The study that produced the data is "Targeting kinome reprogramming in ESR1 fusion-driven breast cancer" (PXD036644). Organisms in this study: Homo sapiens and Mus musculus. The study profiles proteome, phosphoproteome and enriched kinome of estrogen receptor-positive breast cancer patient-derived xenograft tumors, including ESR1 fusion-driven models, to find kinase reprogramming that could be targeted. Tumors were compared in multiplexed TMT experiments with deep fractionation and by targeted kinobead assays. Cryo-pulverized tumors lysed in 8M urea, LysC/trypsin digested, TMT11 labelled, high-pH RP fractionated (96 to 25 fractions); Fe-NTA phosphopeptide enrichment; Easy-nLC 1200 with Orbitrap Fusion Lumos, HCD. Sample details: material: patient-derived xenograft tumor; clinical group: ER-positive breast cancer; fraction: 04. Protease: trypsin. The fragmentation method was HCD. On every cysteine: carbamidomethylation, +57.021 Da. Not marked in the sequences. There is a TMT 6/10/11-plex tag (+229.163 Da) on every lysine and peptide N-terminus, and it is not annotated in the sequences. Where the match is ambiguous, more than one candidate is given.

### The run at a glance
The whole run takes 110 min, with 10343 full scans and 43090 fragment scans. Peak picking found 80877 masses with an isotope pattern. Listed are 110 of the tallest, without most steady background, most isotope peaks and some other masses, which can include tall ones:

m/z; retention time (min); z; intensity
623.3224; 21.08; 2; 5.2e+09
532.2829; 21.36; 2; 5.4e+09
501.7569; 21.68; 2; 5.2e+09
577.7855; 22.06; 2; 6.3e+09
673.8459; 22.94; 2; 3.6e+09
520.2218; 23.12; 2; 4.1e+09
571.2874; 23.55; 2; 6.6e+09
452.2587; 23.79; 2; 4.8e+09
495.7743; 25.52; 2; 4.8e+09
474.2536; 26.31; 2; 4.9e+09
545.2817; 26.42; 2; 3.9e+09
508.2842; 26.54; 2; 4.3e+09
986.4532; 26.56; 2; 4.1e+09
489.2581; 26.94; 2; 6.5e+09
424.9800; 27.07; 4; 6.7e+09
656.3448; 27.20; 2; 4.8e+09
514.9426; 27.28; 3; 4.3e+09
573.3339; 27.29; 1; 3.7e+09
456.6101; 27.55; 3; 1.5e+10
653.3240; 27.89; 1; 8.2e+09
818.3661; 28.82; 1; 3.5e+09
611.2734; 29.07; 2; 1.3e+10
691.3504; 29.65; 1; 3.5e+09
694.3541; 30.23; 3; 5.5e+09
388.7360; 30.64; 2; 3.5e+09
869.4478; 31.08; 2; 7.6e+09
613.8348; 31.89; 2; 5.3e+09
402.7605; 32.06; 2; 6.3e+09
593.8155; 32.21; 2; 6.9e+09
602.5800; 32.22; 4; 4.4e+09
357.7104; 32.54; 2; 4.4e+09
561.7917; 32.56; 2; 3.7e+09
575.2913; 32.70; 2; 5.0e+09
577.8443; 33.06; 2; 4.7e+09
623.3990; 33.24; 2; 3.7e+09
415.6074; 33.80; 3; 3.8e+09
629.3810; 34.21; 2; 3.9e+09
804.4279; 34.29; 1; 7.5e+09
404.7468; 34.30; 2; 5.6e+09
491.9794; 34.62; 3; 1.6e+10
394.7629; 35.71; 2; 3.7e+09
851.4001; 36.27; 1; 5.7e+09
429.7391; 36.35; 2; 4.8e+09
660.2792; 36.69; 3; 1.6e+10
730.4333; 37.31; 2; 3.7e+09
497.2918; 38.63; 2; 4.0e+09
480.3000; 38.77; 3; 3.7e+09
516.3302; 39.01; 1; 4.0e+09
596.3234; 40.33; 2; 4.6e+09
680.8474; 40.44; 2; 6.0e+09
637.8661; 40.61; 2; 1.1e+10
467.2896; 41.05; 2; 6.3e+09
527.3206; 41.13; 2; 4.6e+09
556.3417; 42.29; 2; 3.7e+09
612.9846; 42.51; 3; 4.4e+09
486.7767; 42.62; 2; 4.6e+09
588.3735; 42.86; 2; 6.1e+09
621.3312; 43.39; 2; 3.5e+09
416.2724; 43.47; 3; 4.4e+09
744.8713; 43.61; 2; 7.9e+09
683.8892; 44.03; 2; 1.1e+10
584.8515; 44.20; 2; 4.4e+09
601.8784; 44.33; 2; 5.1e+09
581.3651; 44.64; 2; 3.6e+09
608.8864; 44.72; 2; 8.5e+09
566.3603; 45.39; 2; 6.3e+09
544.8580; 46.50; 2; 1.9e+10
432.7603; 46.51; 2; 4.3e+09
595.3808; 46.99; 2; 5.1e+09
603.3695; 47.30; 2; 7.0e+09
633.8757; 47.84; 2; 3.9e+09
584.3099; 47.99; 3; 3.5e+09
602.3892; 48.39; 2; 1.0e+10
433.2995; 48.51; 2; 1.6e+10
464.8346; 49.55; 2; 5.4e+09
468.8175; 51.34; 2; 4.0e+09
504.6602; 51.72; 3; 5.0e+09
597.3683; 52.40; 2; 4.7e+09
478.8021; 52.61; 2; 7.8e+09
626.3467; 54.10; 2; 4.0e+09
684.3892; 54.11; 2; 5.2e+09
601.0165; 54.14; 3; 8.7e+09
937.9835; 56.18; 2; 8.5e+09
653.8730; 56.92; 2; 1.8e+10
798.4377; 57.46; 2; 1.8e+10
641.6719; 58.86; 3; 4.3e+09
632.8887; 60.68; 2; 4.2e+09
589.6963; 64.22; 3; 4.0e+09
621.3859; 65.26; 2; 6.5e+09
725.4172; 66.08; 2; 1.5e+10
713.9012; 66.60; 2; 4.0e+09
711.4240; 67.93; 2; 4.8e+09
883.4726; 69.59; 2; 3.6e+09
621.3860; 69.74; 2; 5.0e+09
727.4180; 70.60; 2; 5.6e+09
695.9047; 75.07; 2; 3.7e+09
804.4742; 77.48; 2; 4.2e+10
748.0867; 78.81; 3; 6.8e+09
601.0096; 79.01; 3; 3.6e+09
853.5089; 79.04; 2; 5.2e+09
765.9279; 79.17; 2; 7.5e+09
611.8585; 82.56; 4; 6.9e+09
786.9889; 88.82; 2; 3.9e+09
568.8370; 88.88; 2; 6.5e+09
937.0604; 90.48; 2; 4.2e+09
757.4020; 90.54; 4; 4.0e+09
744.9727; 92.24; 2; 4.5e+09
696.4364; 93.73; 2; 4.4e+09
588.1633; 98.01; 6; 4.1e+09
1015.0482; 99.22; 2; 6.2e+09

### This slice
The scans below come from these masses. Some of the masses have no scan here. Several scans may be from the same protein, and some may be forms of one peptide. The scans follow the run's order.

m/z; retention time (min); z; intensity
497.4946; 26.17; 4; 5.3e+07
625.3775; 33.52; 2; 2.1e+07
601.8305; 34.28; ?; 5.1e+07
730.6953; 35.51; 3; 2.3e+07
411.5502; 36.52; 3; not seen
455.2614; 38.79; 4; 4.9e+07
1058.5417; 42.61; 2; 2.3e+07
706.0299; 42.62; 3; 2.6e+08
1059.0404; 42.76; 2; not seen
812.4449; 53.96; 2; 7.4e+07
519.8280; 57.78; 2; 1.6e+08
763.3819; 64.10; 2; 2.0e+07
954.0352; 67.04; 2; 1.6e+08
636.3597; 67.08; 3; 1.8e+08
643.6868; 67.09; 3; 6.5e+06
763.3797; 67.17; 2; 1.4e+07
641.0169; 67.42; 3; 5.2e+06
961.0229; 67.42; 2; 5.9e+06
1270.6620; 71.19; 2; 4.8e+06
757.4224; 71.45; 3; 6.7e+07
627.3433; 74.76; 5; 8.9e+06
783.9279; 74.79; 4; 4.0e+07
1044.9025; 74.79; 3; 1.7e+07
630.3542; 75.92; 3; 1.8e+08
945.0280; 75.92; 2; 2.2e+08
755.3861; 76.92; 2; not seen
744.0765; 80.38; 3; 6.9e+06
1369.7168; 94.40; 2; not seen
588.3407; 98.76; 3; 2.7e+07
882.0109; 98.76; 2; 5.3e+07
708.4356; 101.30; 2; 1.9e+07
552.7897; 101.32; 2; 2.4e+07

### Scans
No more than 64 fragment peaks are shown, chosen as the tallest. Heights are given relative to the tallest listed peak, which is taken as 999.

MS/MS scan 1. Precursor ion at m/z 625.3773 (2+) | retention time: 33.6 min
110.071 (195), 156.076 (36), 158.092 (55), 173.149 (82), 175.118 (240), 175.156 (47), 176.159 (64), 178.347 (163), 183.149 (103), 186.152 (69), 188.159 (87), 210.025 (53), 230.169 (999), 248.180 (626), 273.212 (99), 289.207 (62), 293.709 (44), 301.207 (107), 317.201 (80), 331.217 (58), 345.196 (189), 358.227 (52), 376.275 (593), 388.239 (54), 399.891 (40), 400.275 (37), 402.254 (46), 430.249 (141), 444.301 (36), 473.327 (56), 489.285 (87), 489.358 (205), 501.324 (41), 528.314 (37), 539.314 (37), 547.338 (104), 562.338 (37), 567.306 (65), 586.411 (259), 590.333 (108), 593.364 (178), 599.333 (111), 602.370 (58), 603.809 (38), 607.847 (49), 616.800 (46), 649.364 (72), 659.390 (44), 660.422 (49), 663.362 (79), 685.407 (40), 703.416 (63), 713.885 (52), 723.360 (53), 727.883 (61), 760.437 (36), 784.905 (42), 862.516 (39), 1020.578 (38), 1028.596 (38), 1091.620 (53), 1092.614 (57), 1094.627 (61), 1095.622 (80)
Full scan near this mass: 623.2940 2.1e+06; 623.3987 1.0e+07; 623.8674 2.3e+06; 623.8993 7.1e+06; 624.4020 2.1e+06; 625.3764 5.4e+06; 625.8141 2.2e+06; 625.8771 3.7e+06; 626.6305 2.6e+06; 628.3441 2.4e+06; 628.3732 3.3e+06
Annotated peaks: {"y(1) +K": 376.275, "y(3) +GN": 547.338, "y(4) +I": 660.422, "y(6) +TT": 862.516, "b(1) +S": 317.201, "b(2) +A": 388.239, "b(3) +T": 489.285, "b(4) +T": 590.333, "b(5) +I": 703.416, "b(6) +G": 760.437, "b(5)-H2O": 685.407, "a(1)": 289.207, "a(4)": 562.338, "tag ion": 230.169}
Candidate: SATTIGNK
Confidence: high, 99%
Source protein: Host cell factor 1 (HCFC1, P51610, Homo sapiens)

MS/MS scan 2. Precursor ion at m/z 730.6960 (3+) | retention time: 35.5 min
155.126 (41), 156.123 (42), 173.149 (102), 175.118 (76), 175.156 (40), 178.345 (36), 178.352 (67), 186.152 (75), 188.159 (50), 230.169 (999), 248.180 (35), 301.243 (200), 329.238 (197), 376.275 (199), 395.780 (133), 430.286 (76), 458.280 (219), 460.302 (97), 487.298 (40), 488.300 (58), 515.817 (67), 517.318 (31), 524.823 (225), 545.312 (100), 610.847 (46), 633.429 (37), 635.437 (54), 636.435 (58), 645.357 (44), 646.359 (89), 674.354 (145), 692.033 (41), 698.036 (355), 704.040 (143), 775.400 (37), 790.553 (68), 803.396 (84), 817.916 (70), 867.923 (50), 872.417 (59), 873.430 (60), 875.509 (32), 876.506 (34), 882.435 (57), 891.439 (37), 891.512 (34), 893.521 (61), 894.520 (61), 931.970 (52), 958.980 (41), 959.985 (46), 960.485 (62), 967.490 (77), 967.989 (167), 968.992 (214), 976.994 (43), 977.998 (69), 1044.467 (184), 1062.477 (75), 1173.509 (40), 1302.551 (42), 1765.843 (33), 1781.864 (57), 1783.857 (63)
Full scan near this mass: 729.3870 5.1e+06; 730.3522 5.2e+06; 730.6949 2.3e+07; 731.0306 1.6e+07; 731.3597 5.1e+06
Annotated peaks: no assignments
Candidate: unassigned

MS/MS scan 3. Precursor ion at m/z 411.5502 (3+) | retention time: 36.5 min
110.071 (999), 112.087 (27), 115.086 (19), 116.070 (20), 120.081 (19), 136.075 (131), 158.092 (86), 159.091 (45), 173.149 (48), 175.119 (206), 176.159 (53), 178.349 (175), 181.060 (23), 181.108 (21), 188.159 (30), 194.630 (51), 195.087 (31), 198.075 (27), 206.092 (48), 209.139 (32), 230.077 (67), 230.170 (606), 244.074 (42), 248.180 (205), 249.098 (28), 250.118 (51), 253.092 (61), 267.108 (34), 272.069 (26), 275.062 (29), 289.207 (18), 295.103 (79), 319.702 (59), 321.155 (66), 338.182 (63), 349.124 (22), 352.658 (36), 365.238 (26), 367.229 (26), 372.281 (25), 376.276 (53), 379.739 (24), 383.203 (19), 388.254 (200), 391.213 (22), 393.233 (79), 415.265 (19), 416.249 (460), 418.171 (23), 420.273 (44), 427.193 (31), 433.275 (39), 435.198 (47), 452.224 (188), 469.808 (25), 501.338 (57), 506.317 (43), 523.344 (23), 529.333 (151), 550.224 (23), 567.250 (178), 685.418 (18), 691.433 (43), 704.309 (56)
Annotated peaks: {"y(1) +R": 175.119, "y(2) +Y": 338.182, "y(3) +N": 452.224, "y(4) +D": 567.250, "y(5) +H": 704.309, "y(5)++": 352.658, "b(1) +W": 416.249, "b(2) +I": 529.333, "b(4)++ +HD": 391.213, "y(1)-NH3": 158.092, "y(2)-NH3": 321.155, "y(3)-NH3": 435.198, "y(4)-NH3": 550.224, "a(1)": 388.254, "a(2)": 501.338, "internal-DN": 230.077, "internal-HD": 253.092, "imm. H": 110.071, "imm. R-NH3": 112.087, "imm. Y": 136.075, "imm. W": 159.091, "tag ion": 230.170}
Candidate: WIHDNYR
Confidence: high, 99%
Source protein: DNA-dependent protein kinase catalytic subunit (PRKDC, P78527, Homo sapiens)

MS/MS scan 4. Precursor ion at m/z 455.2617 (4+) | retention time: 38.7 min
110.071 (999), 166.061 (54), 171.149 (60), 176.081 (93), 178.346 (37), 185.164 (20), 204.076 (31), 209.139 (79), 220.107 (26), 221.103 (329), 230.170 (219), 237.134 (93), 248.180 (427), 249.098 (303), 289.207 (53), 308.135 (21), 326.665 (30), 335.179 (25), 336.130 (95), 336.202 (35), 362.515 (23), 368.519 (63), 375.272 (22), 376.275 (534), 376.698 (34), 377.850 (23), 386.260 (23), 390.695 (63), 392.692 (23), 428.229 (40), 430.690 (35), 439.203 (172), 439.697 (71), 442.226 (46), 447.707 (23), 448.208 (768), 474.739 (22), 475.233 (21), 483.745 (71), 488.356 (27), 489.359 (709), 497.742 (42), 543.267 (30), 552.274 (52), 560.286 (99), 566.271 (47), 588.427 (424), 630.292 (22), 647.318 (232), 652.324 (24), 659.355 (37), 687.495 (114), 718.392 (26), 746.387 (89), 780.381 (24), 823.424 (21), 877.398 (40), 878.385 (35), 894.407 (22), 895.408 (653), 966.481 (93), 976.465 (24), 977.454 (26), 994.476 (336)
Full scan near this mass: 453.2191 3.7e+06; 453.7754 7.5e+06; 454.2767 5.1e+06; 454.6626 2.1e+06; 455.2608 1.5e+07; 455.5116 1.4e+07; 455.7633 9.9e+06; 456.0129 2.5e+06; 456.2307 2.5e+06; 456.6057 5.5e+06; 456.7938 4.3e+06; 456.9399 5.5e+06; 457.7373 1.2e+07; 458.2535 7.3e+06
Annotated peaks: {"y(1) +K": 376.275, "y(2) +L": 489.359, "y(3) +V": 588.427, "y(4) +V": 687.495, "b(4)": 652.324, "b(4)++": 326.665, "b(5) +Q": 780.381, "b(5)++": 390.695, "b(6) +D": 895.408, "b(6)++": 448.208, "b(7) +V": 994.476, "b(7)++": 497.742, "b(8)++ +H": 566.271, "b(8)+++": 377.850, "b(6)-H2O": 877.398, "b(6)-NH3": 878.385, "b(6)-H2O++": 439.203, "b(6)-NH3++": 439.697, "b(7)-H2O": 976.465, "b(7)-NH3": 977.454, "a(7)": 966.481, "internal-VH-CO": 209.139, "internal-VH": 237.134, "internal-VHV": 336.202, "imm. H": 110.071, "tag ion": 230.170}
Candidate: Q(-nh3)HSSQDVHVVLK
Confidence: low, 45%
Other candidates: QHSSQ(-nh3)DVHVVLK (very low, 25%)
Localization is not certain.
Source protein: NSFL1 cofactor p47 (NSFL1C, Q9UNZ2, Homo sapiens), if the peptide is right

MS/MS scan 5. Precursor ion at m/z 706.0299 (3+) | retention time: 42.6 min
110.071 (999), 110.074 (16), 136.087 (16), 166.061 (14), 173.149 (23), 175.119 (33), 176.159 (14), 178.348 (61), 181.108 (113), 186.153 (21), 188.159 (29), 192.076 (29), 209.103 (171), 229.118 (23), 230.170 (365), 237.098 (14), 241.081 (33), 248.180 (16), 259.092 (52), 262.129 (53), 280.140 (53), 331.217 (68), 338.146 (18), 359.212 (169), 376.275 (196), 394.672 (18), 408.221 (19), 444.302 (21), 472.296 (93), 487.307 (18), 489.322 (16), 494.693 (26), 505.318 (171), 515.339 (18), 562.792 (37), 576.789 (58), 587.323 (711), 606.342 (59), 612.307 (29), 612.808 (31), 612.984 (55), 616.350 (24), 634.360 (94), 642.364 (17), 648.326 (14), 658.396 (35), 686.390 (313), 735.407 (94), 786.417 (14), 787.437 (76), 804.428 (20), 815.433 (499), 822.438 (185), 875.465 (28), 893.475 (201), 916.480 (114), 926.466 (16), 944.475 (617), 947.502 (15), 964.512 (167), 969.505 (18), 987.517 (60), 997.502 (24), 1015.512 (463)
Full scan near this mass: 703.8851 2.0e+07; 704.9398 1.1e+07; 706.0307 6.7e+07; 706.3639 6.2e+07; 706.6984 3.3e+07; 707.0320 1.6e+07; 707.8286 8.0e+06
Annotated peaks: {"y(1) +K": 376.275, "y(2) +E": 505.318, "y(3) +E": 634.360, "y(4) +T": 735.407, "y(5) +S": 822.438, "y(6) +A": 893.475, "y(7) +A": 964.512, "b(1) +E": 359.212, "b(2) +L": 472.296, "b(3) +D": 587.323, "b(4) +V": 686.390, "b(5) +E": 815.433, "b(6) +E": 944.475, "b(7) +A": 1015.512, "b(8)++ +H": 576.789, "b(9)++ +A": 612.307, "y(2)-H2O": 487.307, "y(3)-H2O": 616.350, "y(5)-H2O": 804.428, "y(6)-H2O": 875.465, "b(6)-H2O": 926.466, "b(7)-H2O": 997.502, "a(1)": 331.217, "a(2)": 444.302, "a(4)": 658.396, "a(5)": 787.437, "a(6)": 916.480, "a(7)": 987.517, "internal-AH-CO": 181.108, "internal-AH": 209.103, "internal-LD": 229.118, "internal-EE-H2O": 241.081, "internal-EE": 259.092, "internal-AHA": 280.140, "internal-EAH": 338.146, "imm. H": 110.071, "tag ion": 230.170, "b(9)++ isotope": 612.808}
Candidate: ELDVEEAHAASTEEK
Confidence: high, 99%
Source protein: m7GpppX diphosphatase (DCPS, Q96C86, Homo sapiens)

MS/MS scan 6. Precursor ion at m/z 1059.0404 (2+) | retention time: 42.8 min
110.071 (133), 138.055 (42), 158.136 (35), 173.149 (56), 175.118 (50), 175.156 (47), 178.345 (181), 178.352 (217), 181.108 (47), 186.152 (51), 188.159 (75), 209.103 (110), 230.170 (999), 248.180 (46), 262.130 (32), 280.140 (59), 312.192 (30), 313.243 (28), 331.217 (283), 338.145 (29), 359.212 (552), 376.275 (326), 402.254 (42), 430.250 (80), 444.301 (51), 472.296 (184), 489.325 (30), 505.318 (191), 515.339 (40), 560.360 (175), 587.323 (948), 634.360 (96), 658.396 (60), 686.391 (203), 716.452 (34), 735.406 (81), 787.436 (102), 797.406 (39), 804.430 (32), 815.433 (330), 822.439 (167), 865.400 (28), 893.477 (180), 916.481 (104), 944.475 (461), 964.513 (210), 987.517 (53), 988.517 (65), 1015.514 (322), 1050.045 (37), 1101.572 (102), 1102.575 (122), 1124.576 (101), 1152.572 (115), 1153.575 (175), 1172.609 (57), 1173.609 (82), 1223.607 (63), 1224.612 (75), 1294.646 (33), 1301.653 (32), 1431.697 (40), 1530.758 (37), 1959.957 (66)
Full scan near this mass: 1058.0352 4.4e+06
Annotated peaks: {"y(1) +K": 376.275, "y(2) +E": 505.318, "y(3) +E": 634.360, "y(4) +T": 735.406, "y(5) +S": 822.439, "y(6) +A": 893.477, "y(7) +A": 964.513, "y(8) +H": 1101.572, "y(9) +A": 1172.609, "y(10) +E": 1301.653, "b(1) +E": 359.212, "b(2) +L": 472.296, "b(3) +D": 587.323, "b(4) +V": 686.391, "b(5) +E": 815.433, "b(6) +E": 944.475, "b(7) +A": 1015.514, "b(8) +H": 1152.572, "b(9) +A": 1223.607, "b(10) +A": 1294.646, "y(5)-H2O": 804.430, "a(1)": 331.217, "a(2)": 444.301, "a(4)": 658.396, "a(5)": 787.436, "a(6)": 916.481, "a(7)": 987.517, "a(8)": 1124.576, "internal-AH-CO": 181.108, "internal-AH": 209.103, "internal-AHA": 280.140, "internal-EAH": 338.145, "imm. H": 110.071, "tag ion": 230.170, "a(7) isotope": 988.517, "y(8) isotope": 1102.575, "b(8) isotope": 1153.575, "y(9) isotope": 1173.609, "b(9) isotope": 1224.612}
Candidate: ELDVEEAHAASTEEK isolated at M+1
Confidence: high, 99%
Source protein: m7GpppX diphosphatase (DCPS, Q96C86, Homo sapiens)

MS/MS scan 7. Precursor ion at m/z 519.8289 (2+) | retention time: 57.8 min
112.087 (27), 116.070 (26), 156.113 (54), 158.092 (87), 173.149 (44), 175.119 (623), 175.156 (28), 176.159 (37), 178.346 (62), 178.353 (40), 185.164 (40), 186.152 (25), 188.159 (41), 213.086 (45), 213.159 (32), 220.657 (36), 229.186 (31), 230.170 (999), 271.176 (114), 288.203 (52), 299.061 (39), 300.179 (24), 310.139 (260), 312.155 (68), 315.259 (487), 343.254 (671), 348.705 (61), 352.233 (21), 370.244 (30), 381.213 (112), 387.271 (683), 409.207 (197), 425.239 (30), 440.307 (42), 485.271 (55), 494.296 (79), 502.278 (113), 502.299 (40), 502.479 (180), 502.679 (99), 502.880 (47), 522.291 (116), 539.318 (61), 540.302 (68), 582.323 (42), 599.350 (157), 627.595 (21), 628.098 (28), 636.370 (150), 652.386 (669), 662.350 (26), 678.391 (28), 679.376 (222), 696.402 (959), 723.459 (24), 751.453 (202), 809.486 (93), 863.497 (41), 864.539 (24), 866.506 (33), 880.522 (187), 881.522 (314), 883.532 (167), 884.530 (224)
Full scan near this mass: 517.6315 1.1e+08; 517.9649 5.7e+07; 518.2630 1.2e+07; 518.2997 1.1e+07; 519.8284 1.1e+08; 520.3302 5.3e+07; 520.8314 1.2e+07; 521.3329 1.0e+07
Annotated peaks: {"y(1) +R": 175.119, "y(2) +L": 288.203, "y(3) +V": 387.271, "y(4) +D": 502.299, "y(5) +P": 599.350, "y(5)++": 300.179, "y(6) +P": 696.402, "y(6)++": 348.705, "b(1) +L": 343.254, "b(2) +P": 440.307, "b(4) +PD": 652.386, "b(5) +V": 751.453, "b(6) +L": 864.539, "y(1)-NH3": 158.092, "y(2)-NH3": 271.176, "y(3)-NH3": 370.244, "y(4)-NH3": 485.271, "y(5)-NH3": 582.323, "y(6)-H2O": 678.391, "y(6)-NH3": 679.376, "a(1)": 315.259, "a(5)": 723.459, "internal-VL-CO": 185.164, "internal-PD": 213.086, "internal-VL": 213.159, "internal-PPD": 310.139, "internal-PDV": 312.155, "internal-PPDV": 409.207, "internal-PDVL": 425.239, "internal-PPDVL": 522.291, "imm. R-NH3": 112.087, "tag ion": 230.170}
Candidate: LPPDVLR
Confidence: fairly high, 90%
Other candidates: IPPDVLR (very low, 5%)
I/L variants: identical fragment masses.
Source protein: DNA-dependent protein kinase catalytic subunit (PRKDC, P78527, Homo sapiens) (or a close relative)

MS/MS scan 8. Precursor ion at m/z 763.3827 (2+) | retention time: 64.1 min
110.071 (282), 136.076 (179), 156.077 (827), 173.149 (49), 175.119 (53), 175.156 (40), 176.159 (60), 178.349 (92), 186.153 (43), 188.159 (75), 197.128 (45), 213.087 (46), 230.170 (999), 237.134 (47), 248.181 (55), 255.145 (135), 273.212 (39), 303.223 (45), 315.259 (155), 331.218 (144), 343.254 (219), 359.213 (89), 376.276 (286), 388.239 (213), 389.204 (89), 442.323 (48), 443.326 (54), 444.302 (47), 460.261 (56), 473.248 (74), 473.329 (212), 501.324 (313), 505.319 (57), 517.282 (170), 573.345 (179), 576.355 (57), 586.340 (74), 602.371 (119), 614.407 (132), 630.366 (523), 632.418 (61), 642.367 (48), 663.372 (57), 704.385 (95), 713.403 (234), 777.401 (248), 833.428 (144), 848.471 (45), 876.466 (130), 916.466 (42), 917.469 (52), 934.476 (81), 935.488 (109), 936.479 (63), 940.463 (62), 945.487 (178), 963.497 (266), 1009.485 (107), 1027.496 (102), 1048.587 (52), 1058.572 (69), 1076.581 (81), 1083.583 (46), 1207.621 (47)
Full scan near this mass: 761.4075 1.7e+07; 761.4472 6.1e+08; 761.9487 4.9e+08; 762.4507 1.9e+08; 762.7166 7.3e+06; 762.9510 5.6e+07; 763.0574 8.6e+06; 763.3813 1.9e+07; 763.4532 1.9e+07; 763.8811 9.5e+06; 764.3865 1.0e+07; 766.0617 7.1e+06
Annotated peaks: {"y(1) +H": 156.077, "y(2) +V": 255.145, "y(8)": 1009.485, "b(1) +E": 359.213, "b(2) +T": 460.261, "b(3) +G": 517.282, "b(4) +L": 630.366, "b(5) +M(ox)": 777.401, "b(6) +Y": 940.463, "b(7) +S": 1027.496, "y(2)-H2O": 237.134, "y(8)-CH4SO": 945.487, "b(5)-CH4SO": 713.403, "b(6)-CH4SO": 876.466, "b(7)-CH4SO": 963.497, "b(8)-CH4SO": 1076.581, "b(9)-CH4SO": 1207.621, "a(1)": 331.218, "a(4)": 602.371, "imm. H": 110.071, "imm. Y": 136.076, "tag ion": 230.170}
Candidate: ETGLM(ox)YSIMVH
Confidence: high, 99%
Source protein: DNA-dependent protein kinase catalytic subunit (PRKDC, P78527, Homo sapiens)

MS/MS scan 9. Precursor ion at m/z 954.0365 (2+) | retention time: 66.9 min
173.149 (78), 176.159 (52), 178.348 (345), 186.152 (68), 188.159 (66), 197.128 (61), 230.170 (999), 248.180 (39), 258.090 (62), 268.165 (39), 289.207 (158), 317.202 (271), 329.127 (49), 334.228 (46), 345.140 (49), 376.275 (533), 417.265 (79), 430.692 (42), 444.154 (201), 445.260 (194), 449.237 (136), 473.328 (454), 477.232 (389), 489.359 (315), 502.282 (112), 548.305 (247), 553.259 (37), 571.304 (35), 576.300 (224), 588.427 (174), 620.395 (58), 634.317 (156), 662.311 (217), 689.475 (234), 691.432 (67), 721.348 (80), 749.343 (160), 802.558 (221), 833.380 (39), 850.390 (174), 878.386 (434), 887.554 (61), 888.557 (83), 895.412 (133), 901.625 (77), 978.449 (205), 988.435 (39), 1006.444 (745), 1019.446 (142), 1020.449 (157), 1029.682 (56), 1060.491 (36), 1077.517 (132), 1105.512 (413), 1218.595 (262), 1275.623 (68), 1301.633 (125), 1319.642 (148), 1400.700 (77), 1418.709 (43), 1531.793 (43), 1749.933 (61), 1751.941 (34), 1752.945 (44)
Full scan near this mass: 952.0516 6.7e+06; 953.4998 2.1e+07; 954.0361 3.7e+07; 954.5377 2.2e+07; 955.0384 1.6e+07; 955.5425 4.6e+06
Annotated peaks: {"y(1) +K": 376.275, "y(2) +L": 489.359, "y(3) +V": 588.427, "y(4) +T": 689.475, "y(5) +L": 802.558, "y(6) +V": 901.625, "y(7) +Q": 1029.682, "b(1) +S": 317.202, "b(2) +Q": 445.260, "b(3) +G": 502.282, "b(4) +C": 662.311, "b(5) +S": 749.343, "b(6) +E": 878.386, "b(7) +Q": 1006.444, "b(8) +V": 1105.512, "b(9) +L": 1218.595, "b(10) +T": 1319.642, "b(11) +V": 1418.709, "b(12) +L": 1531.793, "b(7)-H2O": 988.435, "b(10)-H2O": 1301.633, "b(11)-H2O": 1400.700, "a(1)": 289.207, "a(2)": 417.265, "a(4)": 634.317, "a(5)": 721.348, "a(6)": 850.390, "a(7)": 978.449, "a(8)": 1077.517, "internal-SEQ": 345.140, "tag ion": 230.170}
Candidate: SQGCSEQVLTVLK
Confidence: high, 99%
Source protein: DNA-dependent protein kinase catalytic subunit (PRKDC, P78527, Homo sapiens)

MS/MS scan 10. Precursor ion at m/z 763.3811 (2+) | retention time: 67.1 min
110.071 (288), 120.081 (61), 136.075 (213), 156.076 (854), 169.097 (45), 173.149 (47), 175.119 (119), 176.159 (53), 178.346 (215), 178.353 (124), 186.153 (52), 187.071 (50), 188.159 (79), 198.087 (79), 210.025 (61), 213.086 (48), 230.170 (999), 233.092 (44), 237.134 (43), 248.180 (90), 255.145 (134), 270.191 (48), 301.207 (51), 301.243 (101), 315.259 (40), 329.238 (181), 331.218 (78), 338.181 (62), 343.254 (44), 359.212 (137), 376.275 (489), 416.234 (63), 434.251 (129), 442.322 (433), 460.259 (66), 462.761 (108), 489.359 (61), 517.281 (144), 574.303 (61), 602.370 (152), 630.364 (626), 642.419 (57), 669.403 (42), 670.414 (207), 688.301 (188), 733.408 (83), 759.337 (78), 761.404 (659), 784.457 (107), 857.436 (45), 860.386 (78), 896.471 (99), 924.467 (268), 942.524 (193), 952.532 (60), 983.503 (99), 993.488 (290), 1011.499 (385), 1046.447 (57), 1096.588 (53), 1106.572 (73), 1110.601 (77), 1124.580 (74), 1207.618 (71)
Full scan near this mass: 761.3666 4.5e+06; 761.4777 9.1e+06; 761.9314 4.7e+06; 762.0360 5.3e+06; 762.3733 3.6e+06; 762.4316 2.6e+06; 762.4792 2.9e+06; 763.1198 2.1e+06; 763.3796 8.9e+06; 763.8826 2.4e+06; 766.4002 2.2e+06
Same precursor as scan 8, but 3 min later. A modification may sit on another residue here, which would move the fragments between the two sites. The peaks in common include scan 8's b(1), b(2), b(3), b(4), y(1) and y(2).
Annotated peaks: {"y(1) +H": 156.076, "y(2) +V": 255.145, "b(1) +E": 359.212, "b(2) +T": 460.259, "b(3) +G": 517.281, "b(4) +L": 630.364, "b(5) +M": 761.404, "b(6) +Y": 924.467, "b(7) +S": 1011.499, "b(8) +I": 1124.580, "y(2)-H2O": 237.134, "y(3)-CH4SO": 338.181, "b(7)-H2O": 993.488, "b(8)-H2O": 1106.572, "b(9)-CH4SO": 1207.618, "a(1)": 331.218, "a(4)": 602.370, "a(5)": 733.408, "a(6)": 896.471, "a(7)": 983.503, "a(8)": 1096.588, "imm. H": 110.071, "imm. Y": 136.075, "tag ion": 230.170}
Candidate: ETGLMYSIM(ox)VH
Confidence: high, 99%
Source protein: DNA-dependent protein kinase catalytic subunit (PRKDC, P78527, Homo sapiens)

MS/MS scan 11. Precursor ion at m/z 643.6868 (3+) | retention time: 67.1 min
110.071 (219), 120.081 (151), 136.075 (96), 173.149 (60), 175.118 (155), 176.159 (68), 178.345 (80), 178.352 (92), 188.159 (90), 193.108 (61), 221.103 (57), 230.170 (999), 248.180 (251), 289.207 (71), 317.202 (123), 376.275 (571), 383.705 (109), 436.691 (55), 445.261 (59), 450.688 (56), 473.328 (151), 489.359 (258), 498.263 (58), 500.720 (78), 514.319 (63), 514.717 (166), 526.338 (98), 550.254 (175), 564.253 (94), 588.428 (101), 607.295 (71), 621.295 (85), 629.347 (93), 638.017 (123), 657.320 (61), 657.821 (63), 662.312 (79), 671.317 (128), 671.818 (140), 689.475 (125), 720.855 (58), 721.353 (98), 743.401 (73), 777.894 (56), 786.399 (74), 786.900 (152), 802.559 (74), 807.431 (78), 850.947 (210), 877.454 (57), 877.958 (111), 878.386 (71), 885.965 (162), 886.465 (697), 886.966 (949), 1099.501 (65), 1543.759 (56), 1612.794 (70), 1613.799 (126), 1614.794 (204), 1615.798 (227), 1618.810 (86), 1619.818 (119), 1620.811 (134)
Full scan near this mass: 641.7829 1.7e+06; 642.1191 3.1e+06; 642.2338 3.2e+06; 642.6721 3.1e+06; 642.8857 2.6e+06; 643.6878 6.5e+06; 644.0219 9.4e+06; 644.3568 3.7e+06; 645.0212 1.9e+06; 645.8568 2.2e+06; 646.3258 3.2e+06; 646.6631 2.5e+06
Annotated peaks: no assignments
Candidate: not identified

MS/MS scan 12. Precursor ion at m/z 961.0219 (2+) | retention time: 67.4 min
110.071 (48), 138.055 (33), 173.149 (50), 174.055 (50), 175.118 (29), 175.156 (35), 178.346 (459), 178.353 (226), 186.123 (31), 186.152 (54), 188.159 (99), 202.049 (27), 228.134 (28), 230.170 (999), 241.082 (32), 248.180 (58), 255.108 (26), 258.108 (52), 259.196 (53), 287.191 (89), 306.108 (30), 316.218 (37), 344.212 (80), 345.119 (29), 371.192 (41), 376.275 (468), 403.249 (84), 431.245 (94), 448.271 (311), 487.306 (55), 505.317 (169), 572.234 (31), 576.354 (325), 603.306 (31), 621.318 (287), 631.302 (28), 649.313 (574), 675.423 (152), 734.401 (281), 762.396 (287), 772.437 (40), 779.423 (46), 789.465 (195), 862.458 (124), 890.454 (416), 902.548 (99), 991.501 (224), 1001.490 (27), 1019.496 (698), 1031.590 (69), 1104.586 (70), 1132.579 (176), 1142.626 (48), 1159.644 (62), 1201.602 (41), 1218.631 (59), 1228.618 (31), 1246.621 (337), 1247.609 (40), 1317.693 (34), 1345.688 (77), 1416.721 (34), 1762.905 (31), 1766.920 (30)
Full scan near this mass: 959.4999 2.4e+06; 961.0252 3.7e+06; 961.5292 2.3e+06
Annotated peaks: {"y(1) +K": 376.275, "y(2) +E": 505.317, "y(3) +A": 576.354, "y(4) +V": 675.423, "y(5) +N": 789.465, "y(6) +I": 902.548, "y(7) +E": 1031.590, "y(8) +Q": 1159.644, "b(1) +G": 287.191, "b(2) +G": 344.212, "b(3) +S": 431.245, "b(4) +W(diox)": 649.313, "b(5) +I": 762.396, "b(6) +Q": 890.454, "b(7) +E": 1019.496, "b(8) +I": 1132.579, "b(9) +N": 1246.621, "b(10) +V": 1345.688, "b(11) +A": 1416.721, "y(2)-H2O": 487.306, "y(5)-NH3": 772.437, "y(8)-NH3": 1142.626, "b(4)-H2O": 631.302, "b(7)-H2O": 1001.490, "b(9)-H2O": 1228.618, "a(1)": 259.196, "a(2)": 316.218, "a(3)": 403.249, "a(4)": 621.318, "a(5)": 734.401, "a(6)": 862.458, "a(7)": 991.501, "a(8)": 1104.586, "a(9)": 1218.631, "a(10)": 1317.693, "internal-IN": 228.134, "internal-QE": 258.108, "internal-SW(diox)": 306.108, "internal-IQE": 371.192, "tag ion": 230.170}
Candidate: GGSW(diox)IQEINVAEK
Confidence: fairly high, 90%
Source protein: DNA-dependent protein kinase catalytic subunit (PRKDC, P78527, Homo sapiens)

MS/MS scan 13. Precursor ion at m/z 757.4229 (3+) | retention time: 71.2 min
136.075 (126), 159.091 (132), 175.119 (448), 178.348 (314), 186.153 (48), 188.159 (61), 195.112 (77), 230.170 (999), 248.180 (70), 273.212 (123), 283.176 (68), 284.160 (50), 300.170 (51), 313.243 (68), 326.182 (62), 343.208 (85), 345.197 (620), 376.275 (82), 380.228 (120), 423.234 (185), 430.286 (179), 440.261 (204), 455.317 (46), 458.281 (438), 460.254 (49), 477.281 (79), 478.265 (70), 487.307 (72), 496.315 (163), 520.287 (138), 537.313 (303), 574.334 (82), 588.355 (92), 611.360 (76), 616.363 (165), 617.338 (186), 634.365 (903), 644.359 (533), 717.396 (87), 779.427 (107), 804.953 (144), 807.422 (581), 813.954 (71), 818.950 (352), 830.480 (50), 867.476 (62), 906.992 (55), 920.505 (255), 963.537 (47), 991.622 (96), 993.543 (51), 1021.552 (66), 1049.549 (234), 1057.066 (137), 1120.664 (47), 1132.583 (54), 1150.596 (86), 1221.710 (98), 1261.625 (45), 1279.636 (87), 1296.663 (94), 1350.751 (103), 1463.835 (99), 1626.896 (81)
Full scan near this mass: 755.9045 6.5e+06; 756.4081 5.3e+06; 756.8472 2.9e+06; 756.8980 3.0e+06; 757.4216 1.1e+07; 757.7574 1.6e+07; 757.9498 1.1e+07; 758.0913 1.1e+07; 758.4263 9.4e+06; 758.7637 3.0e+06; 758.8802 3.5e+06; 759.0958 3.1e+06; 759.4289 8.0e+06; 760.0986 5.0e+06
Annotated peaks: {"y(1) +R": 175.119, "y(3) +PA": 343.208, "y(4) +P": 440.261, "y(5) +P": 537.313, "y(6) +P": 634.365, "y(7) +K": 991.622, "y(7)++": 496.315, "y(8) +E": 1120.664, "y(9) +T": 1221.710, "y(9)++": 611.360, "y(10) +E": 1350.751, "y(11) +L": 1463.835, "y(12) +Y": 1626.896, "y(12)++": 813.954, "y(13)++ +W": 906.992, "y(14)++ +L": 963.537, "b(1) +D": 345.197, "b(2) +L": 458.281, "b(3) +W": 644.359, "b(4) +Y": 807.422, "b(5) +L": 920.505, "b(6) +E": 1049.549, "b(7) +T": 1150.596, "b(8) +E": 1279.636, "b(9)++ +K": 818.950, "b(10)++ +P": 867.476, "y(3)-NH3": 326.182, "y(4)-NH3": 423.234, "y(5)-NH3": 520.287, "y(6)-NH3": 617.338, "y(12)-H2O++": 804.953, "b(7)-H2O": 1132.583, "b(8)-H2O": 1261.625, "a(2)": 430.286, "a(3)": 616.363, "a(4)": 779.427, "a(6)": 1021.552, "internal-PP": 195.112, "internal-LW": 300.170, "internal-KP": 455.317, "internal-PPPPA": 460.254, "internal-EK": 487.307, "internal-TEK": 588.355, "internal-ETEK": 717.396, "imm. Y": 136.075, "imm. W": 159.091, "tag ion": 230.170}
Candidate: DLWYLETEKPPPPAR
Confidence: high, 99%
Source protein: Host cell factor 1 (HCFC1, P51610, Homo sapiens)

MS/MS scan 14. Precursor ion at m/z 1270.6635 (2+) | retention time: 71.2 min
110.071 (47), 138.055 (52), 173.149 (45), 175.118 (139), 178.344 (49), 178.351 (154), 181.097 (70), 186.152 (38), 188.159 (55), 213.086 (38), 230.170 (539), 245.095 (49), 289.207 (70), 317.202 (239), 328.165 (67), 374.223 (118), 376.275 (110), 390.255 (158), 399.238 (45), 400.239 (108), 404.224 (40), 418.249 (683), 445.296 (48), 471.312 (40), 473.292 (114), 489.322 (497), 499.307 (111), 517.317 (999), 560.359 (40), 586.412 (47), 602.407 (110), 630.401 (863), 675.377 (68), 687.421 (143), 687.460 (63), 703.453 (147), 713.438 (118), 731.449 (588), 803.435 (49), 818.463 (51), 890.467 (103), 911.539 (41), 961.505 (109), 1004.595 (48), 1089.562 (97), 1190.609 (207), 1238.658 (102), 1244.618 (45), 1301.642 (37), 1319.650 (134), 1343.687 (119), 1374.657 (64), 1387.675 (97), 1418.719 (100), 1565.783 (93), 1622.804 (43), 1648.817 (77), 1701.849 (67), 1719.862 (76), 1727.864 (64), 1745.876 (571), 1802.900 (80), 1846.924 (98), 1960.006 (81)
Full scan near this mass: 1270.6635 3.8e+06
Annotated peaks: {"y(1) +R": 175.118, "y(3) +QT": 404.224, "y(6) +GTL": 675.377, "y(7) +Q": 803.435, "y(8) +S": 890.467, "y(9) +A": 961.505, "y(10) +Q": 1089.562, "y(11) +T": 1190.609, "y(12) +E": 1319.650, "y(13) +V": 1418.719, "y(14) +F": 1565.783, "b(1) +S": 317.202, "b(2) +T": 418.249, "b(3) +V": 517.317, "b(4) +L": 630.401, "b(5) +T": 731.449, "y(12)-H2O": 1301.642, "y(15)-CH4SO": 1648.817, "y(16)-CH4SO": 1745.876, "y(17)-CH4SO": 1846.924, "y(18)-CH4SO": 1960.006, "b(2)-H2O": 400.239, "b(3)-H2O": 499.307, "b(5)-H2O": 713.438, "b(7)-CH4SO": 911.539, "a(1)": 289.207, "a(2)": 390.255, "a(3)": 489.322, "a(4)": 602.407, "a(5)": 703.453, "p-CH4SO++": 1238.658, "internal-PM(ox)": 245.095, "tag ion": 230.170}
Candidate: STVLTPM(ox)FVETQASQGTLQTR
Confidence: low, 55%
Other candidates: STVLTPM(ox)FVETQASQGLTQTR (low, 45%)
The order of two neighbouring residues is in doubt.
Source protein: DNA-dependent protein kinase catalytic subunit (PRKDC, P78527, Homo sapiens), if the peptide is right

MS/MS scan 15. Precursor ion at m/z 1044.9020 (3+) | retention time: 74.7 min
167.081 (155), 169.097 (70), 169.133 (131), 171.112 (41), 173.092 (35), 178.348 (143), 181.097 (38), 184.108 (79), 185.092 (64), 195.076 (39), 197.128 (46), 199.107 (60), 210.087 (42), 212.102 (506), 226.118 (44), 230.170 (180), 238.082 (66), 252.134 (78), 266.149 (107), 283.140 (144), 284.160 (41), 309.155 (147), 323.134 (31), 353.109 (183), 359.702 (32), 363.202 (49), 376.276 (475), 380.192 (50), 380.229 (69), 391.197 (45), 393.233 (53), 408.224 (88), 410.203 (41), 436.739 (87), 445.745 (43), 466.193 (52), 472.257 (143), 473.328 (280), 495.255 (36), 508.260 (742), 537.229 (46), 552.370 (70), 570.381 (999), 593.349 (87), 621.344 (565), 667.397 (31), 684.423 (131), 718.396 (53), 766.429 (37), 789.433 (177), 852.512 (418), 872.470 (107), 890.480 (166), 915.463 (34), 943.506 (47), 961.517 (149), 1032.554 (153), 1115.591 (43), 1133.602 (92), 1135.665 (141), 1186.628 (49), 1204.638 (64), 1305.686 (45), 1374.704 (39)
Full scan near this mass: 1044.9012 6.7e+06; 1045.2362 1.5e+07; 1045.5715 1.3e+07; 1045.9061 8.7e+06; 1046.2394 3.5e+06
Annotated peaks: {"y(1) +K": 376.276, "y(2) +P": 473.328, "y(3) +P": 570.381, "y(4) +N": 684.423, "y(6) +PA": 852.512, "y(9) +PSV": 1135.665, "b(1) +Y": 393.233, "b(2) +D": 508.260, "b(3) +I": 621.344, "b(4) +P": 718.396, "b(5) +A": 789.433, "b(6) +T": 890.480, "b(7) +A": 961.517, "b(8) +A": 1032.554, "b(9) +T": 1133.602, "b(10) +A": 1204.638, "b(11) +T": 1305.686, "y(3)-H2O": 552.370, "y(4)-NH3": 667.397, "b(6)-H2O": 872.470, "b(7)-H2O": 943.506, "b(9)-H2O": 1115.591, "b(10)-H2O": 1186.628, "b(12)-H2O": 1374.704, "a(3)": 593.349, "internal-SP-H2O": 167.081, "internal-PA": 169.097, "internal-PV-CO": 169.133, "internal-PT-CO": 171.112, "internal-AT": 173.092, "internal-PT-H2O": 181.097, "internal-PN-CO": 184.108, "internal-SP": 185.092, "internal-PV": 197.128, "internal-PT": 199.107, "internal-PN": 212.102, "internal-VPS-H2O": 266.149, "internal-PAN": 283.140, "internal-VPS": 284.160, "internal-PNP": 309.155, "internal-PANP": 380.192, "internal-PNPV": 408.224, "internal-PTPN": 410.203, "tag ion": 230.170}
Candidate: YDIPATAATATSPTPNPVPSVPANPPK
Confidence: high, 99%
Source protein: Host cell factor 1 (HCFC1, P51610, Homo sapiens)

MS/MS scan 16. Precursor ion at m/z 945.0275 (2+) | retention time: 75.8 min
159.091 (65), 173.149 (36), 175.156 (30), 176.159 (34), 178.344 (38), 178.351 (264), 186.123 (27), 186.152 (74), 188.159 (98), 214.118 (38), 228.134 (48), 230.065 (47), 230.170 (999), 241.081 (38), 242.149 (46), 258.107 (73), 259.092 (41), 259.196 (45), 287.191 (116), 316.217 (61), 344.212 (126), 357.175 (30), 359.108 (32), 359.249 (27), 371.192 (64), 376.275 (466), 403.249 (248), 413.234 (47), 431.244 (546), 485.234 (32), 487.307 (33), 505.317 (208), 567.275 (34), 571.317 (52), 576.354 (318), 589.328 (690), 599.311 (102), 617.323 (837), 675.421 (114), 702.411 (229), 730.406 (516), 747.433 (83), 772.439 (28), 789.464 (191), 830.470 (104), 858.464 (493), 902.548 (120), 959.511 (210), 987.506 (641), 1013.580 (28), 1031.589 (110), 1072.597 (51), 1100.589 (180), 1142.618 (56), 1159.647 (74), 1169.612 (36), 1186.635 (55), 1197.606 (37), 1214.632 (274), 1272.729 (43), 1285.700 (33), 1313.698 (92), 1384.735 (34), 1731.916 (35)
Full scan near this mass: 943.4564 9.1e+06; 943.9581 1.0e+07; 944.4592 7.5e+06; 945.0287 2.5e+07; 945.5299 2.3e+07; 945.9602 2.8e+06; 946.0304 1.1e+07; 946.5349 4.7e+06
Relative to scan 12, this peptide measures about 31.99 Da lighter. Recurring here: scan 12's y(1), y(2), y(3), y(4), y(5), y(6), y(7) and y(8). Moved by the same mass: scan 12's b(4) to 617.323, b(5) to 730.406, b(6) to 858.464, b(7) to 987.506, b(8) to 1100.589.
Annotated peaks: {"y(1) +K": 376.275, "y(2) +E": 505.317, "y(3) +A": 576.354, "y(4) +V": 675.421, "y(5) +N": 789.464, "y(6) +I": 902.548, "y(7) +E": 1031.589, "y(8) +Q": 1159.647, "y(9) +I": 1272.729, "b(1) +G": 287.191, "b(2) +G": 344.212, "b(3) +S": 431.244, "b(4) +W": 617.323, "b(5) +I": 730.406, "b(6) +Q": 858.464, "b(7) +E": 987.506, "b(8) +I": 1100.589, "b(9) +N": 1214.632, "b(10) +V": 1313.698, "b(11) +A": 1384.735, "y(1)-NH3": 359.249, "y(2)-H2O": 487.307, "y(5)-NH3": 772.439, "y(7)-H2O": 1013.580, "y(8)-NH3": 1142.618, "y(8)-H2O++": 571.317, "b(3)-H2O": 413.234, "b(4)-H2O": 599.311, "b(9)-NH3": 1197.606, "a(1)": 259.196, "a(2)": 316.217, "a(3)": 403.249, "a(4)": 589.328, "a(5)": 702.411, "a(6)": 830.470, "a(7)": 959.511, "a(8)": 1072.597, "a(9)": 1186.635, "a(10)": 1285.700, "internal-NV-CO": 186.123, "internal-NV": 214.118, "internal-IN": 228.134, "internal-IQ": 242.149, "internal-QE": 258.107, "internal-EIN": 357.175, "internal-IQE": 371.192, "internal-QEIN": 485.234, "imm. W": 159.091, "tag ion": 230.170}
Candidate: GGSWIQEINVAEK
Confidence: high, 99%
Source protein: DNA-dependent protein kinase catalytic subunit (PRKDC, P78527, Homo sapiens)

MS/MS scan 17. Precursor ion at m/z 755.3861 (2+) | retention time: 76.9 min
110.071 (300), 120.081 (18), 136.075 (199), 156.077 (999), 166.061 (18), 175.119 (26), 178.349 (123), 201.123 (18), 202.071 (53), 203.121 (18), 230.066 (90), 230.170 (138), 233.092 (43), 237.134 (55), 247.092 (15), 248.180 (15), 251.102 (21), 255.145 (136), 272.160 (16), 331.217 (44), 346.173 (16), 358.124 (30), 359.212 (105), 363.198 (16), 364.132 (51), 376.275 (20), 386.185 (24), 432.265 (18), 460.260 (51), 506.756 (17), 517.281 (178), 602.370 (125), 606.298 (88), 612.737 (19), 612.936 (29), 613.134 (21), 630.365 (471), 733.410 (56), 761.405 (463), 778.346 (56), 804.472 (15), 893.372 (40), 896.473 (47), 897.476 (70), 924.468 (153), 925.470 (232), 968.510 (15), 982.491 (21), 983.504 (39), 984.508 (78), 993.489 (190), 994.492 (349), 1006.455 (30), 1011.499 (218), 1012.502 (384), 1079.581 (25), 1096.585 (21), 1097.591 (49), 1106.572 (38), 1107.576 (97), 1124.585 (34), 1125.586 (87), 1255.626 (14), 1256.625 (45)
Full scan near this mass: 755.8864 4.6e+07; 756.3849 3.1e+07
Compared with scan 10, this peptide measures about 15.99 Da lighter. Shared peaks include scan 10's b(3), b(4), b(5), b(6), b(7), b(8), y(1) and y(2).
Annotated peaks: {"y(1) +H": 156.077, "y(2) +V": 255.145, "y(3) +M": 386.185, "y(8)": 993.489, "b(1) +E": 359.212, "b(2) +T": 460.260, "b(3) +G": 517.281, "b(4) +L": 630.365, "b(5) +M": 761.405, "b(6) +Y": 924.468, "b(7) +S": 1011.499, "b(8) +I": 1124.585, "b(9) +M": 1255.626, "y(2)-H2O": 237.134, "b(8)-H2O": 1106.572, "a(1)": 331.217, "a(2)": 432.265, "a(4)": 602.370, "a(5)": 733.410, "a(6)": 896.473, "a(7)": 983.504, "a(8)": 1096.585, "internal-SI": 201.123, "internal-YS-H2O": 233.092, "internal-YS": 251.102, "internal-TGL": 272.160, "imm. H": 110.071, "imm. Y": 136.075, "tag ion": 230.170}
Candidate: ETGLMYSIMVH
Confidence: high, 99%
Source protein: DNA-dependent protein kinase catalytic subunit (PRKDC, P78527, Homo sapiens)

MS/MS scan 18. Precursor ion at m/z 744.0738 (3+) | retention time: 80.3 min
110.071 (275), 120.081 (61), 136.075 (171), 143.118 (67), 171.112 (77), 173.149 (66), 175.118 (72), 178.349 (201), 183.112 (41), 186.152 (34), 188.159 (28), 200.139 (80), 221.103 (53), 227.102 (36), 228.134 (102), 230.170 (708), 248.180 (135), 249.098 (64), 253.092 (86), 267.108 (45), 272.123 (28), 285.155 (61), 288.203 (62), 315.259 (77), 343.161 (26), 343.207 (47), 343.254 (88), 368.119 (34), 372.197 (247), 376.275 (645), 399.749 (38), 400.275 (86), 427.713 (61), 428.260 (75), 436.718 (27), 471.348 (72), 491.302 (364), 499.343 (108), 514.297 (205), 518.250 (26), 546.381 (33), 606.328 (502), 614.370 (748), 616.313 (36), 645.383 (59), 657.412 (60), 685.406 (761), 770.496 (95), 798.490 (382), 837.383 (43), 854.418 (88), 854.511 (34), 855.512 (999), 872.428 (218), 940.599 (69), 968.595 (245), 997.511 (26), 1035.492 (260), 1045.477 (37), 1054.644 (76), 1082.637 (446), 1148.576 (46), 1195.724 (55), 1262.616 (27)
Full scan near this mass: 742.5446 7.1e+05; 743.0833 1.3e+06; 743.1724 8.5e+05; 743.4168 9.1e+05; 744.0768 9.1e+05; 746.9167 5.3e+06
Annotated peaks: {"y(1) +K": 376.275, "y(2) +D": 491.302, "y(3) +D": 606.328, "y(4)++ +H": 372.197, "y(5) +E": 872.428, "y(5)++": 436.718, "y(6) +Y": 1035.492, "y(6)++": 518.250, "y(7) +I": 1148.576, "y(8) +N": 1262.616, "b(1) +L": 343.254, "b(2) +G": 400.275, "b(3) +V": 499.343, "b(4) +D": 614.370, "b(5) +A": 685.406, "b(6) +L": 798.490, "b(7) +G": 855.512, "b(8) +L": 968.595, "b(9) +N": 1082.637, "b(10) +I": 1195.724, "y(5)-H2O": 854.418, "y(5)-H2O++": 427.713, "a(1)": 315.259, "a(3)": 471.348, "a(5)": 657.412, "a(6)": 770.496, "a(8)": 940.599, "a(9)": 1054.644, "internal-LG-CO": 143.118, "internal-LG": 171.112, "internal-LN-CO": 200.139, "internal-LN": 228.134, "internal-EH-H2O": 249.098, "internal-HD": 253.092, "internal-EH": 267.108, "internal-GVD": 272.123, "internal-GLN": 285.155, "internal-GVDA": 343.161, "internal-HDD": 368.119, "imm. H": 110.071, "imm. Y": 136.075, "tag ion": 230.170}
Candidate: LGVDALGLNIYEHDDK
Confidence: high, 99%
Source protein: Radixin (RDX, P35241, Homo sapiens)

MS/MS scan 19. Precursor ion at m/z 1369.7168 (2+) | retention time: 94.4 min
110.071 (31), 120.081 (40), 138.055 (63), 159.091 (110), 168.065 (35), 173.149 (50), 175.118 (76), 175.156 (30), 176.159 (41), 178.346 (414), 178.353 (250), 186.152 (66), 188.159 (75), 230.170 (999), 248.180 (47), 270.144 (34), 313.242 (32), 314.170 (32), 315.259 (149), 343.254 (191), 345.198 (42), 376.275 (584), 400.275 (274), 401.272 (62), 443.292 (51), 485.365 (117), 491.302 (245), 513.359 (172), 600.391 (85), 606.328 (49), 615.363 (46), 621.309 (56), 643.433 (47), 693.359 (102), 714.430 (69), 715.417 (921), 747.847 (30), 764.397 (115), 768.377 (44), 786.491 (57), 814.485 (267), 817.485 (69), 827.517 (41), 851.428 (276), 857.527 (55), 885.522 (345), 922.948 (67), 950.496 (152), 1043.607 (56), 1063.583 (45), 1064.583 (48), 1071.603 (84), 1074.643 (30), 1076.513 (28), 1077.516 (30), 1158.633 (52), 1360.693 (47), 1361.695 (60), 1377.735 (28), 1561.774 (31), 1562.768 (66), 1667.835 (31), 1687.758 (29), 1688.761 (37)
Annotated peaks: {"y(1) +K": 376.275, "y(2) +D": 491.302, "y(3) +D": 606.328, "y(4) +S": 693.359, "y(5) +A": 764.397, "y(6) +S": 851.428, "y(7) +V": 950.496, "y(8) +L": 1063.583, "y(11) +SNL": 1377.735, "b(1) +L": 343.254, "b(2) +G": 400.275, "b(3) +I": 513.359, "b(4) +S": 600.391, "b(5) +D": 715.417, "b(6) +V": 814.485, "b(7) +A": 885.522, "b(8) +W": 1071.603, "b(9) +S": 1158.633, "b(11) +SD": 1360.693, "b(13) +SN": 1561.774, "y(13)-NH3": 1562.768, "a(1)": 315.259, "a(3)": 485.365, "a(6)": 786.491, "a(7)": 857.527, "a(8)": 1043.607, "imm. W": 159.091, "tag ion": 230.170, "y(8) isotope": 1064.583, "b(11) isotope": 1361.695}
Candidate: LGISDVAWSSDSNLLVSASDDK isolated at M+1
Confidence: high, 99%
Source protein: WD repeat-containing protein 5 (WDR5, P61964, Homo sapiens)

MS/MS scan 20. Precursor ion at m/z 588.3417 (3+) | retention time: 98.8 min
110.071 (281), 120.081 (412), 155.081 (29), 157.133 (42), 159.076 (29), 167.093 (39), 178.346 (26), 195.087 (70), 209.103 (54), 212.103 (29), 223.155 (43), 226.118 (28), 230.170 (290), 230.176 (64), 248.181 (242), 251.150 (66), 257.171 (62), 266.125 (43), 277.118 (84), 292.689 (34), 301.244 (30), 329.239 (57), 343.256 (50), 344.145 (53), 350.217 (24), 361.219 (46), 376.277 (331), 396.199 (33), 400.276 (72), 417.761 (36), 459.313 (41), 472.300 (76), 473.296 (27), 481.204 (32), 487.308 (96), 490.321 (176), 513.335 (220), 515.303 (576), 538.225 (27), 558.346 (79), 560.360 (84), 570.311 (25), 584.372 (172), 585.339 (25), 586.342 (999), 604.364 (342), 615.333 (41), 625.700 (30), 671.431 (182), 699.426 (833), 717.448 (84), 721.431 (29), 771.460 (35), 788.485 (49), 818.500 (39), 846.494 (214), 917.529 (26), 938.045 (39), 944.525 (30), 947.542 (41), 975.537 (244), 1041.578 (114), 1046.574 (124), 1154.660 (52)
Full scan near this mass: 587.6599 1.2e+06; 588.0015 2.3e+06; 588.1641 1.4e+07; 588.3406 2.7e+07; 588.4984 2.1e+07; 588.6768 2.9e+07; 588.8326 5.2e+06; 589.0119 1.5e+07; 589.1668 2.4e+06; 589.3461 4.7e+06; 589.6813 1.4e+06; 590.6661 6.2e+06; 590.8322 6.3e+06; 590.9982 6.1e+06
Annotated peaks: {"y(1) +K": 376.277, "y(2) +N": 490.321, "y(3) +N": 604.364, "y(4) +L": 717.448, "y(5) +A": 788.485, "y(6) +E": 917.529, "b(1) +L": 343.256, "b(2) +E": 472.300, "b(3) +N": 586.342, "b(4) +L": 699.426, "b(5) +F": 846.494, "b(6) +E": 975.537, "b(7) +A": 1046.574, "y(2)-NH3": 473.296, "y(5)-NH3": 771.460, "a(3)": 558.346, "a(4)": 671.431, "a(5)": 818.500, "a(6)": 947.542, "internal-FE": 277.118, "imm. F": 120.081, "tag ion": 230.170}
Candidate: LENLFEALNNK
Confidence: high, 99%
Source protein: Caspase-14 (CASP14, P31944, Homo sapiens), a common contaminant

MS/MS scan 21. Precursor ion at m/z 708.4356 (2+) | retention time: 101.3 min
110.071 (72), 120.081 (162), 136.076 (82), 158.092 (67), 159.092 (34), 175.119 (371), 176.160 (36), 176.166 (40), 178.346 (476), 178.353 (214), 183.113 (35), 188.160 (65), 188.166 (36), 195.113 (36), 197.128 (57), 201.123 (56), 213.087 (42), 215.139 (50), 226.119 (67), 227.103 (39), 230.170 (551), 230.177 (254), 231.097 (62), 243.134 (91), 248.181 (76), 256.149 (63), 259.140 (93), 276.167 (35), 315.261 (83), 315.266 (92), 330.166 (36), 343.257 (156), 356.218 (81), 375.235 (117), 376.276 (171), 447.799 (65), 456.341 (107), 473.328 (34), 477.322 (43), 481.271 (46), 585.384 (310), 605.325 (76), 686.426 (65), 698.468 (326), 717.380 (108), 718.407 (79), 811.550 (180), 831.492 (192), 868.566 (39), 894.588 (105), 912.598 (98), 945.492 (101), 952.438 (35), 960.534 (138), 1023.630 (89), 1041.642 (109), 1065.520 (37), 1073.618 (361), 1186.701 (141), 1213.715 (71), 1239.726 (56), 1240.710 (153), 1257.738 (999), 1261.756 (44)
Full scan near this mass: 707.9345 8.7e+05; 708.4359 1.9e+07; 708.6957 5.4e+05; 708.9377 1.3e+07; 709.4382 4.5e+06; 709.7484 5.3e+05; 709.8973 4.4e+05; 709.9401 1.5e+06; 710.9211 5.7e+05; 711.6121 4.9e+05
Annotated peaks: {"y(1) +R": 175.119, "y(2) +T": 276.167, "y(3) +V": 375.235, "y(5) +TE": 605.325, "y(6) +L": 718.407, "y(7) +L": 831.492, "y(8) +E": 960.534, "y(9) +L": 1073.618, "b(1) +I": 343.257, "b(2) +L": 456.341, "b(3) +E": 585.384, "b(4) +L": 698.468, "b(5) +L": 811.550, "b(6) +T": 912.598, "b(7) +E": 1041.642, "y(1)-NH3": 158.092, "y(2)-NH3": 259.140, "b(6)-H2O": 894.588, "b(7)-H2O": 1023.630, "a(1)": 315.261, "internal-TEV": 330.166, "internal-LEL": 356.218, "tag ion": 230.170}
Candidate: ILELLTEVTR
Confidence: high, 99%
Source protein: Caspase-14 (CASP14, P31944, Homo sapiens), a common contaminant

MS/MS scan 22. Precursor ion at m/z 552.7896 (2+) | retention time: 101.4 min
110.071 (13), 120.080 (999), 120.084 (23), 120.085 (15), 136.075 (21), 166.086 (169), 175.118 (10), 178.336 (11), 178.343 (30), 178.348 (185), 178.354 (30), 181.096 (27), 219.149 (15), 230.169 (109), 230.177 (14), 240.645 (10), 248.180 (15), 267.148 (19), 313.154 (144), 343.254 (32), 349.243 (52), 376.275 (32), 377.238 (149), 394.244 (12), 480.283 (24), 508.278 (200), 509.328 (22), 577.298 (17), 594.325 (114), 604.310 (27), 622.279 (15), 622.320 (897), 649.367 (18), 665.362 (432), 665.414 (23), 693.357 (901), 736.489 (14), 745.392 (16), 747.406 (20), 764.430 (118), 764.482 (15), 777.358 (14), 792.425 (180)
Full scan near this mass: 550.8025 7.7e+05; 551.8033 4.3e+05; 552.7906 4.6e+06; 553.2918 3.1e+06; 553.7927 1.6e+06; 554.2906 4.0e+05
Annotated peaks: {"y(1) +F": 166.086, "y(2) +F": 313.154, "b(1) +F": 377.238, "b(2) +M": 508.278, "b(3) +N": 622.320, "b(4) +A": 693.357, "b(5) +V": 792.425, "b(3)-H2O": 604.310, "a(1)": 349.243, "a(2)": 480.283, "a(3)": 594.325, "a(4)": 665.362, "a(5)": 764.430, "imm. F": 120.080, "tag ion": 230.169}
Candidate: FMNAVFF
Confidence: high, 98%
Source protein: DNA-dependent protein kinase catalytic subunit (PRKDC, P78527, Homo sapiens)

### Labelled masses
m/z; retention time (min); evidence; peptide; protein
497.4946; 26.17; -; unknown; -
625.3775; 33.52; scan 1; SATTIGNK; HCFC1
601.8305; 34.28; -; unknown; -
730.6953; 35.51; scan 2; unknown; -
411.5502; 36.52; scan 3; WIHDNYR; PRKDC
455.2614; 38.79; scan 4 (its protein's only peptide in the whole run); Q(-nh3)HSSQDVHVVLK (only a guess); NSFL1C, if the peptide is right (rests on one peptide)
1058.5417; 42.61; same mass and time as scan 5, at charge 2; ELDVEEAHAASTEEK; DCPS
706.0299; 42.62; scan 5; ELDVEEAHAASTEEK; DCPS
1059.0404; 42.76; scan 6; ELDVEEAHAASTEEK isolated at M+1; DCPS
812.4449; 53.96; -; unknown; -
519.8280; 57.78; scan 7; LPPDVLR; PRKDC (or a close relative)
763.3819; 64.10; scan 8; ETGLM(ox)YSIMVH; PRKDC
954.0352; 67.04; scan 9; SQGCSEQVLTVLK; PRKDC
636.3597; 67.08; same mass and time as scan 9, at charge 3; SQGCSEQVLTVLK; PRKDC
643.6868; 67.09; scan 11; unknown; -
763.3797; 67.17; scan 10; ETGLMYSIM(ox)VH; PRKDC
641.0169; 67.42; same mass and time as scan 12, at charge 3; GGSW(diox)IQEINVAEK; PRKDC
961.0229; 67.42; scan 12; GGSW(diox)IQEINVAEK; PRKDC
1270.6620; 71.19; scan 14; STVLTPM(ox)FVETQASQGTLQTR (uncertain); PRKDC, if the peptide is right
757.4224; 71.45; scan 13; DLWYLETEKPPPPAR; HCFC1
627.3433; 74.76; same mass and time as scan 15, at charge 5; YDIPATAATATSPTPNPVPSVPANPPK; HCFC1
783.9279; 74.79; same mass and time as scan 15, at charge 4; YDIPATAATATSPTPNPVPSVPANPPK; HCFC1
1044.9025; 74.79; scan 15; YDIPATAATATSPTPNPVPSVPANPPK; HCFC1
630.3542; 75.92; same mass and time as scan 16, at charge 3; GGSWIQEINVAEK; PRKDC
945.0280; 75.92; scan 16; GGSWIQEINVAEK; PRKDC
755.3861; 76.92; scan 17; ETGLMYSIMVH; PRKDC
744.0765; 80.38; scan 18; LGVDALGLNIYEHDDK; RDX
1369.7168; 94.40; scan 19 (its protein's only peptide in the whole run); LGISDVAWSSDSNLLVSASDDK isolated at M+1; WDR5 (rests on one peptide)
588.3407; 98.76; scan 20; LENLFEALNNK; CASP14 of Homo sapiens, a contaminant
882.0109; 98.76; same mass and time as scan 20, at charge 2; LENLFEALNNK; CASP14 of Homo sapiens, a contaminant
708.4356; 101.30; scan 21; ILELLTEVTR; CASP14 of Homo sapiens, a contaminant
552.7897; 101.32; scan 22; FMNAVFF; PRKDC

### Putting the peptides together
- Scans 1, 13 and 15: 3 peptides of Host cell factor 1 (HCFC1, P51610, Homo sapiens). These scans cover residues 259-266, 355-369 and 400-426 of its 2035 residues.
- Scans 3, 7, 8, 9, 10, 12, 16, 17 and 22: 6 peptides of DNA-dependent protein kinase catalytic subunit (PRKDC, P78527, Homo sapiens). These scans cover residues 2378-2384, 2479-2485, 2916-2922, 3290-3302, 3976-3986 and 4024-4036 of its 4128 residues. 1 of the peptides could also come from a close relative. Scan 14 may belong here too.
- Scans 20 and 21: 2 peptides of Caspase-14 (CASP14, P31944, Homo sapiens), a common contaminant. These scans cover residues 105-115 and 202-211 of its 242 residues.